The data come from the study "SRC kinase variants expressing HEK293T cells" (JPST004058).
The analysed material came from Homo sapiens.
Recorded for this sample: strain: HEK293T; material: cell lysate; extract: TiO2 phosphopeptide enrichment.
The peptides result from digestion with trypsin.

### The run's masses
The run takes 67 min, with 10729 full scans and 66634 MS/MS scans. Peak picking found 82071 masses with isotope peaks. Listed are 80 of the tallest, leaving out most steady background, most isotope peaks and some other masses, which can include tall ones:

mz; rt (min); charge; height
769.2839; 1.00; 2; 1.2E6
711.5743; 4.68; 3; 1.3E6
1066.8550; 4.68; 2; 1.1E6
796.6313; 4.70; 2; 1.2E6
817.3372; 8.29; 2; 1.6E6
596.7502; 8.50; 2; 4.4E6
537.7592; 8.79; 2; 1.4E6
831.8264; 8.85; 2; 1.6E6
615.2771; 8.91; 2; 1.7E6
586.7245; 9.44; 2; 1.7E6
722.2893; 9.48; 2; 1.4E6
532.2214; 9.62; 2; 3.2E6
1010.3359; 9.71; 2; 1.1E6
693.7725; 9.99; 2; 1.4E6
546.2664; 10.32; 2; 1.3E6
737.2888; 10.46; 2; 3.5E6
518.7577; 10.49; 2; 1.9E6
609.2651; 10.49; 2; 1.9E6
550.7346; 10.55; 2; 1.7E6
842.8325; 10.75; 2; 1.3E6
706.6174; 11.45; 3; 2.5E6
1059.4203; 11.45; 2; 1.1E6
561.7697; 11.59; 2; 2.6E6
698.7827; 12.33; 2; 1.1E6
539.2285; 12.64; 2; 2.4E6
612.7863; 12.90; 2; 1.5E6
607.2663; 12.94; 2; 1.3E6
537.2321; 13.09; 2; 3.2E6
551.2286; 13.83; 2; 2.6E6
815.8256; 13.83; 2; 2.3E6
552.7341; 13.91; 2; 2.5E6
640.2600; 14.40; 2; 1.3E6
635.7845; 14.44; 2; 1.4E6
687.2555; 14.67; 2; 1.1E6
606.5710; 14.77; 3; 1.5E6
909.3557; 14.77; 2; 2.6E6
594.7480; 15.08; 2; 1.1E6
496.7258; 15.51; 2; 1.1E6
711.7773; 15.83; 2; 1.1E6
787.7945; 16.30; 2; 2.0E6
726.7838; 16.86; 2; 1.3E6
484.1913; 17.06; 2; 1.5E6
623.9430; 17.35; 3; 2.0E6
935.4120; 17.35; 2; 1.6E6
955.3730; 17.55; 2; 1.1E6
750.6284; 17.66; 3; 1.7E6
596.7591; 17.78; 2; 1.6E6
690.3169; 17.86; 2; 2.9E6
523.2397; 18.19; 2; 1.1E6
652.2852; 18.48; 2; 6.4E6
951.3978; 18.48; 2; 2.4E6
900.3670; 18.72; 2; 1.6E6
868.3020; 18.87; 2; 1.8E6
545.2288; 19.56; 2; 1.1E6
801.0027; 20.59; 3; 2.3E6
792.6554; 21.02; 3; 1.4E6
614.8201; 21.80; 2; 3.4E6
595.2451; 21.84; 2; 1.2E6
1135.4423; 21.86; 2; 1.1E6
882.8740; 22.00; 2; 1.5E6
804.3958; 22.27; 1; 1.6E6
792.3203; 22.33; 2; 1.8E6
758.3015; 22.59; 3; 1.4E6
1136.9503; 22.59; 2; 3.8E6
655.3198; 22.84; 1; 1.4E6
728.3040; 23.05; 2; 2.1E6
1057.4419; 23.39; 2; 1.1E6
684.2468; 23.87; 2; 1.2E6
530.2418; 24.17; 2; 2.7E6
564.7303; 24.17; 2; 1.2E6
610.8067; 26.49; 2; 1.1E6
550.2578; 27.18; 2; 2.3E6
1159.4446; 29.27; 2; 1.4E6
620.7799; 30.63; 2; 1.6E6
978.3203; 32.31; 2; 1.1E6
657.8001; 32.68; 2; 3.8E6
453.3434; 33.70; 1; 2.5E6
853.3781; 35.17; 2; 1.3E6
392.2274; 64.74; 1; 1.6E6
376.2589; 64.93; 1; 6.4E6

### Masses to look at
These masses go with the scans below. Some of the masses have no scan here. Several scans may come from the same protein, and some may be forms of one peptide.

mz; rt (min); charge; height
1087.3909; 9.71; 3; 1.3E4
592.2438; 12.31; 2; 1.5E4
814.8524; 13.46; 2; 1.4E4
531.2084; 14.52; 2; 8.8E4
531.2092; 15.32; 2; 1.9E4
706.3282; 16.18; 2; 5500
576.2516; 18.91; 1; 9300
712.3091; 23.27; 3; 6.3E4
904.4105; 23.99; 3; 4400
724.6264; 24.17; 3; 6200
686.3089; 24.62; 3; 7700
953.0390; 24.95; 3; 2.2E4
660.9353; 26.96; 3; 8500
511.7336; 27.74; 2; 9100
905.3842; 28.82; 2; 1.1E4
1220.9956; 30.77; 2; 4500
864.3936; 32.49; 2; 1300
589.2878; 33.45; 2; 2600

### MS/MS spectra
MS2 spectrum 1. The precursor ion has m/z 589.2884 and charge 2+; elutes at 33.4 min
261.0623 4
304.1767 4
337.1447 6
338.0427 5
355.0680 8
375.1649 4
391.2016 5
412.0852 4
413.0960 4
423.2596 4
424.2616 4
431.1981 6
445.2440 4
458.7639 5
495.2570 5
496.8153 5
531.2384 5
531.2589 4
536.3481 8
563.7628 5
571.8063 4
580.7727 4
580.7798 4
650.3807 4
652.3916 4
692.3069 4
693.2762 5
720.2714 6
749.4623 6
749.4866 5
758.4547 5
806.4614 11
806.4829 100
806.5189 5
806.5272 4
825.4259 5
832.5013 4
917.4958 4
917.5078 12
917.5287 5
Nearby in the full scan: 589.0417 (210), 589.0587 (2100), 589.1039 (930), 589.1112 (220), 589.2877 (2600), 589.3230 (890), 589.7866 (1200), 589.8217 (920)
Matched peaks:
355.0680	b2-NH3
391.2016	int NLY
423.2596	y3
536.3481	y4
580.7727	parent-NH3++
749.4623	y6
806.4829	y7
917.5078	y8-NH3
Best hit: Y[Phospho]QGVNLYIK 99%
From: Polyadenylate-binding protein 4 (PABPC4, Q13310)

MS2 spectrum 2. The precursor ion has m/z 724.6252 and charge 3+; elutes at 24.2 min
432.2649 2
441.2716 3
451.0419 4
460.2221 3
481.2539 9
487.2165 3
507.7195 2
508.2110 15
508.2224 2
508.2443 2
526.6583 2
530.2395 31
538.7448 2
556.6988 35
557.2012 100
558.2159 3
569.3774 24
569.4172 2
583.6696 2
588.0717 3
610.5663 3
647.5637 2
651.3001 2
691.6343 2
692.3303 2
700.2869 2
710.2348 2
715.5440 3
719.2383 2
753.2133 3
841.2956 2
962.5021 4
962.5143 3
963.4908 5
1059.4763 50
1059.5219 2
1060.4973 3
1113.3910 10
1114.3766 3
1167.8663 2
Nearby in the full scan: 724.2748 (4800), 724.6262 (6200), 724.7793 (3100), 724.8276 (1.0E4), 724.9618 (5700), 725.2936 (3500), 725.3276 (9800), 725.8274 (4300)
Matched peaks: no ion series assigned
Best hit: no peptide assigned

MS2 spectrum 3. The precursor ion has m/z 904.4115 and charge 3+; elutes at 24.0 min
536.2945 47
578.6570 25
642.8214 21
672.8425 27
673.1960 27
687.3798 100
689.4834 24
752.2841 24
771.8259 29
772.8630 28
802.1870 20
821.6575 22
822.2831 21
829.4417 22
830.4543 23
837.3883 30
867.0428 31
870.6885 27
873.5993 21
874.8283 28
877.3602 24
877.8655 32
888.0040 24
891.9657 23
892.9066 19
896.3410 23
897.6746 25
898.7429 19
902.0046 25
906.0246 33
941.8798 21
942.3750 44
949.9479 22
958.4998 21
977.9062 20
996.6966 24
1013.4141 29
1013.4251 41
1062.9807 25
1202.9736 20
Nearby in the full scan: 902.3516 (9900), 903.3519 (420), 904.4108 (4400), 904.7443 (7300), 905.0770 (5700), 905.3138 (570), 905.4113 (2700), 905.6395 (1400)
Matched peaks:
536.2945	y11++
672.8425	y14++
687.3798	y7
771.8259	b14-H3PO4++
829.4417	y9
877.3602	b15++
877.8655	b15++ iso1
892.9066	b16-H3PO4++
898.7429	parent-NH3+++
941.8798	b16++
942.3750	b16++ iso1
958.4998	y10
Best hit: IQQGEEEEKES[Phospho]SGEIEAAPVTGTGR 30% / IQQGEEEEKESS[Phospho]GEIEAAPVTGTGR 25%
Same sequence; the site is what is uncertain.
From: HEAT repeat-containing protein 6 (HEATR6, Q6AI08), if the peptide is right

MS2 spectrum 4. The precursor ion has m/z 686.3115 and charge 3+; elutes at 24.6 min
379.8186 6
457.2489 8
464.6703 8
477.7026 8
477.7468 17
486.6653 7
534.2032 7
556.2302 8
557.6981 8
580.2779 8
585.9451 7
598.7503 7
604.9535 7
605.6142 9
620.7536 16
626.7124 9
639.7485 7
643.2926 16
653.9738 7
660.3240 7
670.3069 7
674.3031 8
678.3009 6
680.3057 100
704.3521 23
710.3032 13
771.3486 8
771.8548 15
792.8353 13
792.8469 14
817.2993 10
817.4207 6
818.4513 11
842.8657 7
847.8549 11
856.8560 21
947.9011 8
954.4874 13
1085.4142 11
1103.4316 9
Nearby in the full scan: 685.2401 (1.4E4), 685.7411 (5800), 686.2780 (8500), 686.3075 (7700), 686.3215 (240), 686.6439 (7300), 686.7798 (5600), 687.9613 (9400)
Matched peaks:
477.7468	y8++
486.6653	b8-H2O++
585.9451	y14+++
604.9535	y15+++
620.7536	b10++
643.2926	y16+++
680.3057	parent-H2O+++
704.3521	y6
817.4207	y7
847.8549	b14-H2O++
856.8560	b14++
954.4874	y8
1085.4142	b9-H2O
1103.4316	b9
Best hit: EDGSKY[Phospho]ETIHLTEEPTK 90%
From: Activity-dependent neuroprotector homeobox protein (ADNP, Q9H2P0)

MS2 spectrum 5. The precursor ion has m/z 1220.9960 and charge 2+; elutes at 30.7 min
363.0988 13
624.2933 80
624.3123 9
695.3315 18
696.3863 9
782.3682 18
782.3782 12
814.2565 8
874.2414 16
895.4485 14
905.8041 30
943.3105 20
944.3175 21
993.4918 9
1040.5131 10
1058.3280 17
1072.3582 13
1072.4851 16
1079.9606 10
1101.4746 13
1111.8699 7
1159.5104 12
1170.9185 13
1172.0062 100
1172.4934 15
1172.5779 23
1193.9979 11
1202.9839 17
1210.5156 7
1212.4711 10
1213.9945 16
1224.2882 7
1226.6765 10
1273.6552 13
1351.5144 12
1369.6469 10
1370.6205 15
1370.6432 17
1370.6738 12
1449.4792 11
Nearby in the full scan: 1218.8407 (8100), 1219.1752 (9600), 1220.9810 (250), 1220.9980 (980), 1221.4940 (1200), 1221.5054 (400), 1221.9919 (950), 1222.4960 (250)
Matched peaks:
363.0988	b3
624.2933	y6
695.3315	y7
782.3682	y8
814.2565	b7
895.4485	y9
943.3105	b8
944.3175	b8 iso1
1072.3582	b9
1159.5104	y11
1172.0062	parent-H3PO4++
1212.4711	parent-NH3++
1351.5144	b12-H3PO4
1369.6469	y13
1370.6432	y13 iso1
1449.4792	b12
Best hit: C[Carbamidomethyl]SDNSSYEEPLS[Phospho]PISASSSTSR 90%
From: Polyhomeotic-like protein 2 (PHC2, Q8IXK0)

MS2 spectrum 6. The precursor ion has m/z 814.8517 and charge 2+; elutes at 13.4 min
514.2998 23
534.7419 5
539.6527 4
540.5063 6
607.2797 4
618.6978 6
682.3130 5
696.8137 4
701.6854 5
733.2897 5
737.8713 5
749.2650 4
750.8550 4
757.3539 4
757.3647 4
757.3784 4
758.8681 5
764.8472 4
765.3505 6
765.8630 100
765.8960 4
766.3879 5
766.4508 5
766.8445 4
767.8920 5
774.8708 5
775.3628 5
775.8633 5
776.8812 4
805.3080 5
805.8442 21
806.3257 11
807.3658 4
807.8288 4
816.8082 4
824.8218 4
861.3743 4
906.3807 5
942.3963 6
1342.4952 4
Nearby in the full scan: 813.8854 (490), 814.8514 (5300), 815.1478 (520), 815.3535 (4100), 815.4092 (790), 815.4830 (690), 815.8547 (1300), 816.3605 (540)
Matched peaks:
514.2998	y4
757.3784	y7-H3PO4
765.8630	parent-H3PO4++
805.8442	parent-H2O++
806.3257	parent-NH3++
861.3743	b8
942.3963	y8
Best hit: RTDANESSSS[Phospho]PEIR 75% / RTDANESSS[Phospho]SPEIR 10%
Same sequence; the site is what is uncertain.
From: Lethal(3)malignant brain tumor-like protein 3 (L3MBTL3, Q96JM7)

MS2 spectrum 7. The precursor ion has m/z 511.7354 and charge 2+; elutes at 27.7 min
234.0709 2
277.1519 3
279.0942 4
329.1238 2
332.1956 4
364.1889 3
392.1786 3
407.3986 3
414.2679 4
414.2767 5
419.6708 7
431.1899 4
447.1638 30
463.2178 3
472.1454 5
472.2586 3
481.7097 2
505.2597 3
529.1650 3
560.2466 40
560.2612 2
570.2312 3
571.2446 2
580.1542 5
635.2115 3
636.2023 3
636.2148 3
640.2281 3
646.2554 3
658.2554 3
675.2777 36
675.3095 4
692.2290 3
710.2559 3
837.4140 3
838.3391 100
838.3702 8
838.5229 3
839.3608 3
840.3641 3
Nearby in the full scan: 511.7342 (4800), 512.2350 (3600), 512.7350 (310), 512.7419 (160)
Matched peaks:
277.1519	int IY
392.1786	int IYD
419.6708	y6++
447.1638	y3
463.2178	b4
472.1454	int DIY[Phospho]
529.1650	int DIY[Phospho]G
560.2466	y4
635.2115	int YDIY[Phospho]
658.2554	y5-NH3
675.2777	y5
838.3391	y6
Best hit: AIYDIY[Phospho]GK 98%
From: DnaJ homolog subfamily C member 11 (DNAJC11, Q9NVH1)

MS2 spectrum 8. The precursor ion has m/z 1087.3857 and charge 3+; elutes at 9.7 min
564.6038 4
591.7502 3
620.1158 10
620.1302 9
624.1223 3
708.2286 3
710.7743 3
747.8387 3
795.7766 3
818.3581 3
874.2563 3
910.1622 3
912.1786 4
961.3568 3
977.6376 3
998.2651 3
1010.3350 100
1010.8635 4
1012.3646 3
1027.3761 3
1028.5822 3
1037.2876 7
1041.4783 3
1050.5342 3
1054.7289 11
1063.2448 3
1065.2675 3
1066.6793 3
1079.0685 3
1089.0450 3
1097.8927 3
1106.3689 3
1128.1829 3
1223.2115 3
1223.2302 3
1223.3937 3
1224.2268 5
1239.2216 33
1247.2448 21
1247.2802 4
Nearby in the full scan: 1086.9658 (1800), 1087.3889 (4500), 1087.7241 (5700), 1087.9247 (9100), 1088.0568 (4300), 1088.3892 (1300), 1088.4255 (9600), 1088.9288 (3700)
Matched peaks: no ion series assigned
Best hit: no reliable match

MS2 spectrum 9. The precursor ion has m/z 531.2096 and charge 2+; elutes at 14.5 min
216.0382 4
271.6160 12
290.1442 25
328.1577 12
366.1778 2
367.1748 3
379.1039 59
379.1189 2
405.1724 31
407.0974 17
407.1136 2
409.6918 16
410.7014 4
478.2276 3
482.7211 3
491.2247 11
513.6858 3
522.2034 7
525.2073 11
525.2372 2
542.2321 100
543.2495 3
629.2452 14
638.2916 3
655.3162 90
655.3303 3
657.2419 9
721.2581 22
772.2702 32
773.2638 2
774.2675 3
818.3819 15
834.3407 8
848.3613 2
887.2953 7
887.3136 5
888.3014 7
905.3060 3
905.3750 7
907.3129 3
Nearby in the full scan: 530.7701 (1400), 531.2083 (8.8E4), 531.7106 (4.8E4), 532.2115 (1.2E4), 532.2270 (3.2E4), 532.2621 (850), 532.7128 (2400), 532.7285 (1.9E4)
Matched peaks:
216.0382	a1
271.6160	y4++
290.1442	y2
328.1577	y5++
366.1778	int LHD
379.1039	a2
405.1724	y3
407.0974	b2
409.6918	y6++
522.2034	parent-H2O++
525.2073	y4-NH3
542.2321	y4
629.2452	a4
638.2916	y5-NH3
655.3162	y5
657.2419	b4
772.2702	b5
818.3819	y6
887.2953	b6
888.3014	b6 iso1
Best hit: Y[Phospho]YLHDDR 99%
From: Thyroid hormone receptor-associated protein 3 (THRAP3, Q9Y2W1)

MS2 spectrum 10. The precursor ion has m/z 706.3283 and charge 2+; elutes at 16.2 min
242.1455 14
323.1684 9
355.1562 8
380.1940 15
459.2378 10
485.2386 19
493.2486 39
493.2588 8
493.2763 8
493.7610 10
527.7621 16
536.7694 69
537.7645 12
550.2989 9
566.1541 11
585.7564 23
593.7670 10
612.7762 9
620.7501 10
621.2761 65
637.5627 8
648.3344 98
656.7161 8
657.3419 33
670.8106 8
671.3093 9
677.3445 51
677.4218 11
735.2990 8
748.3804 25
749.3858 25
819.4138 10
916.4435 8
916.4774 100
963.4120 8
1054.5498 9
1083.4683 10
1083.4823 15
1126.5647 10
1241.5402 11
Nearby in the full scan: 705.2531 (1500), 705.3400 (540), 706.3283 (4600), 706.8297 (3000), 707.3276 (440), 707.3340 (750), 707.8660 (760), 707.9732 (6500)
Matched peaks:
242.1455	b3
493.2486	y10-H3PO4++
536.7694	y11-H3PO4++
585.7564	y11++
621.2761	y12++
657.3419	parent-H3PO4++
670.8106	y13++
671.3093	y13++ iso1
677.3445	y6
735.2990	b8
748.3804	y7
819.4138	y8
916.4774	y9
1083.4683	y10
1241.5402	y12
Best hit: AVASS[Phospho]PAATNSEVK 99%
From: Calmodulin-regulated spectrin-associated protein 3 (CAMSAP3, Q9P1Y5)

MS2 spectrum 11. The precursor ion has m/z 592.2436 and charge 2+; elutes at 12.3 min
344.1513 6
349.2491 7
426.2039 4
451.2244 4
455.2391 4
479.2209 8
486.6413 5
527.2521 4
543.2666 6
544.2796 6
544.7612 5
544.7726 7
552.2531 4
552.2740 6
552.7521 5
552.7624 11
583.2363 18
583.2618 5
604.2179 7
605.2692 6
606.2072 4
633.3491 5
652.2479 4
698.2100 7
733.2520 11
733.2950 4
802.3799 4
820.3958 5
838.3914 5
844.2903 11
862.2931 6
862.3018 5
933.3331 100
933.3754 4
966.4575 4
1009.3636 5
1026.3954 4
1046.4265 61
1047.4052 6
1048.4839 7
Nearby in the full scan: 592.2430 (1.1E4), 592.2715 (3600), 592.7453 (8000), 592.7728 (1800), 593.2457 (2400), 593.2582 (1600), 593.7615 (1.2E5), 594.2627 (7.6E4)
Matched peaks:
344.1513	y3-NH3
451.2244	b4
583.2363	parent-H2O++
604.2179	y4
733.2520	y5
844.2903	y6-H2O
862.3018	y6
933.3331	y7
1009.3636	b8
1046.4265	y8
Best hit: HLAEEY[Phospho]GER 99%
From: WD repeat-containing protein 44 (WDR44, Q5JSH3)

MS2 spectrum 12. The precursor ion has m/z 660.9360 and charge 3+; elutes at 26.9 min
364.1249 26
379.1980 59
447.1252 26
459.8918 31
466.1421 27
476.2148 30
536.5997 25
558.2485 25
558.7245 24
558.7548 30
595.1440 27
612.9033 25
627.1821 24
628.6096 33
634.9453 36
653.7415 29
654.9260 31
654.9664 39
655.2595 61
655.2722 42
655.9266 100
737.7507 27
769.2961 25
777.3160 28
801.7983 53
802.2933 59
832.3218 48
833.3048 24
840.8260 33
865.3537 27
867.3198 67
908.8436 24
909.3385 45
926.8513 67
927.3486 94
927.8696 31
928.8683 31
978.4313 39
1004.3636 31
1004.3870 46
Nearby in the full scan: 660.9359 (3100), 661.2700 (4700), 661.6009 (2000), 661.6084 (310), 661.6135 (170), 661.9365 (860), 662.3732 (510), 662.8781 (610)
Matched peaks:
379.1980	y3
476.2148	y4-H2O
558.2485	b9++
558.7245	y8++
558.7548	b9++ iso1
654.9260	parent-H2O+++
655.2595	parent-NH3+++
801.7983	b12++
802.2933	b12++ iso1
832.3218	y12-NH3++
840.8260	y12++
865.3537	b7
867.3198	b13++
908.8436	b14-H2O++
909.3385	b14-NH3++
926.8513	y14++
927.3486	y14++ iso1
978.4313	b8
Best hit: KGDQC[Carbamidomethyl]EFLHEY[Phospho]DMTK 99%
From: Cleavage and polyadenylation specificity factor subunit 4 (CPSF4, O95639)

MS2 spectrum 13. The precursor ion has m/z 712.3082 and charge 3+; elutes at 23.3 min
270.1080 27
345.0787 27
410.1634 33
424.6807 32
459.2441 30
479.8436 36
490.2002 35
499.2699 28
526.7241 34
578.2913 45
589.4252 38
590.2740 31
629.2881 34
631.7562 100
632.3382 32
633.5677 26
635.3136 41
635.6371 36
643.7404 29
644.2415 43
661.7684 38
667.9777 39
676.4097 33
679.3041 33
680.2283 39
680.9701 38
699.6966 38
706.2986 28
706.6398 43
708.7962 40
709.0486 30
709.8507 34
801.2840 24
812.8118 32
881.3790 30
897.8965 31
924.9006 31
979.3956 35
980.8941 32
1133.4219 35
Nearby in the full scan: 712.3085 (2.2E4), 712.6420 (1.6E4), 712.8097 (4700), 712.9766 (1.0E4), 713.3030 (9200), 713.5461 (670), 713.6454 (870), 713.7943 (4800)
Matched peaks:
270.1080	b3-H2O
490.2002	y9++
499.2699	int SKPW
578.2913	y6
590.2740	b6
629.2881	b12++
631.7562	y12++
635.3136	y7
706.2986	parent-H2O+++
706.6398	parent-NH3+++
979.3956	y9
980.8941	b19++
Best hit: ASESSKPWPDATY[Phospho]GTGSASR 90%
From: Thyroid hormone receptor-associated protein 3 (THRAP3, Q9Y2W1)

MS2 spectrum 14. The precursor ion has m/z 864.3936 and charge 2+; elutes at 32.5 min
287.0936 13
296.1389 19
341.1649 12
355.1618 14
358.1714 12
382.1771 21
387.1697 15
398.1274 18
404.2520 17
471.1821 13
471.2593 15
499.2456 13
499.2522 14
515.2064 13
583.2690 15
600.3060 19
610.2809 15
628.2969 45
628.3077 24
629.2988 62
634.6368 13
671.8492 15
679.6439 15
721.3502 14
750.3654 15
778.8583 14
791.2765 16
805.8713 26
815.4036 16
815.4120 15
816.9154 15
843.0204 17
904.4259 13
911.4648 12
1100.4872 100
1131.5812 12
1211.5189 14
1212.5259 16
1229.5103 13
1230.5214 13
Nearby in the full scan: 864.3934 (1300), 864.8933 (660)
Matched peaks:
287.0936	b4
471.2593	a6
499.2522	b6
610.2809	b7-H2O
628.2969	b7
721.3502	y13++
778.8583	y14++
815.4036	parent-H3PO4++
911.4648	b10
1100.4872	y10
1211.5189	y11-H2O
1212.5259	y11-NH3
1229.5103	y11
1230.5214	y11 iso1
Best hit: GGGDVLEPVSS[Phospho]DSLSTK 25% / GGGDVLEPVSSDS[Phospho]LSTK 20% / GGGDVLEPVSSDSLS[Phospho]TK 20% / GGGDVLEPVS[Phospho]SDSLSTK 15%
Same sequence; the site is what is uncertain.
From: WD repeat-containing protein 44 (WDR44, Q5JSH3), if the peptide is right

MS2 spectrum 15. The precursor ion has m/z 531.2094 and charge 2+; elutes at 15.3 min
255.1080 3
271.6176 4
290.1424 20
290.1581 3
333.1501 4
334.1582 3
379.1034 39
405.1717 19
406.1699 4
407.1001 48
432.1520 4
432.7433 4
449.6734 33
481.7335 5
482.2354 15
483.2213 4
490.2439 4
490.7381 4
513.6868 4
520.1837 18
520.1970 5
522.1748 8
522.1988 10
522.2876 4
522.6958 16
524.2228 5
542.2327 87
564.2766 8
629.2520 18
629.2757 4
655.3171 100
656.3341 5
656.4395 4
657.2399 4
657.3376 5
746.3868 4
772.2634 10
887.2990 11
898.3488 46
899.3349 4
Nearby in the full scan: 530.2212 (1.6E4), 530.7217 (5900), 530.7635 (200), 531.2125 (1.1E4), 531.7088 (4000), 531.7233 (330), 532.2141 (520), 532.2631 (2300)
Same precursor as scan 9. A modification may sit on another residue here, which would move the fragments between the two sites. Shared peaks include that scan's b4, b5, b6, y2, y3, y4, y4++ and y5.
Matched peaks:
271.6176	y4++
290.1424	y2
379.1034	a2
405.1717	y3
407.1001	b2
449.6734	y6++
520.1837	b3
522.1988	parent-H2O++
522.6958	parent-NH3++
524.2228	y4-H2O
542.2327	y4
655.3171	y5
657.2399	b4
772.2634	b5
887.2990	b6
898.3488	y6
Best hit: YY[Phospho]LHDDR 99%
From: Thyroid hormone receptor-associated protein 3 (THRAP3, Q9Y2W1)

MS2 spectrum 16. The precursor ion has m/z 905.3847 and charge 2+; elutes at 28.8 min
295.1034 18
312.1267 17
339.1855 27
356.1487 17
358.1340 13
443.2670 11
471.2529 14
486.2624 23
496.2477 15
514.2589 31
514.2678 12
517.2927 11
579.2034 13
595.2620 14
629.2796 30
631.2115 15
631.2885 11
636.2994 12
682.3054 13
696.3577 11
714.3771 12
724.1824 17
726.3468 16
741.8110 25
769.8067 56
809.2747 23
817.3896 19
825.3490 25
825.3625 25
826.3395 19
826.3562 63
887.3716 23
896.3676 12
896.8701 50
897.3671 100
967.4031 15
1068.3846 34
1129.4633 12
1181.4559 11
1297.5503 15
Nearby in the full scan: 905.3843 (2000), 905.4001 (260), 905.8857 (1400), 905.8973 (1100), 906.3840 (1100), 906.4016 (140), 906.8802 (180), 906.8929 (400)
Matched peaks:
358.1340	int NGAD
486.2624	a6
496.2477	b6-H2O
514.2589	b6
629.2796	b7
769.8067	y13++
825.3625	y7
826.3395	y14++
896.3676	parent-H2O++
896.8701	parent-NH3++
897.3671	parent-NH3++ iso1
967.4031	b9-H2O
1068.3846	y8
1129.4633	b11
1181.4559	y9
Best hit: ASLNGADIY[Phospho]SGC[Carbamidomethyl]C[Carbamidomethyl]TLK 85%
From: Heterogeneous nuclear ribonucleoprotein L (HNRNPL, P14866)

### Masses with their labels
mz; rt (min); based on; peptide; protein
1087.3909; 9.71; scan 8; unassigned; -
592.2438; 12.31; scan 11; HLAEEY[Phospho]GER; WDR44
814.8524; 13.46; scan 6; RTDANESSSS[Phospho]PEIR (site uncertain); L3MBTL3
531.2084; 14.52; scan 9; Y[Phospho]YLHDDR; THRAP3
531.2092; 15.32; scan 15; YY[Phospho]LHDDR; THRAP3
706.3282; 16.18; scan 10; AVASS[Phospho]PAATNSEVK; CAMSAP3
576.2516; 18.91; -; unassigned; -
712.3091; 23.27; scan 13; ASESSKPWPDATY[Phospho]GTGSASR; THRAP3
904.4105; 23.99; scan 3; IQQGEEEEKES[Phospho]SGEIEAAPVTGTGR (only a guess); HEATR6, if the peptide is right
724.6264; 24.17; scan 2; unassigned; -
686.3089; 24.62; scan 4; EDGSKY[Phospho]ETIHLTEEPTK; ADNP
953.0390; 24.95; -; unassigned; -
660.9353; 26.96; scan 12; KGDQC[Carbamidomethyl]EFLHEY[Phospho]DMTK; CPSF4
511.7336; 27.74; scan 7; AIYDIY[Phospho]GK; DNAJC11
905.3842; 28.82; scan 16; ASLNGADIY[Phospho]SGC[Carbamidomethyl]C[Carbamidomethyl]TLK; HNRNPL
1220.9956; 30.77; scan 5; C[Carbamidomethyl]SDNSSYEEPLS[Phospho]PISASSSTSR; PHC2
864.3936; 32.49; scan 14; GGGDVLEPVSS[Phospho]DSLSTK (only a guess); WDR44, if the peptide is right
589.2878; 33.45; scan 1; Y[Phospho]QGVNLYIK; PABPC4

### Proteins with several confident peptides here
- Scans 9, 13 and 15: 2 peptides of Thyroid hormone receptor-associated protein 3 (THRAP3, Q9Y2W1). These scans cover residues 216-235 and 880-886 of its 955 residues.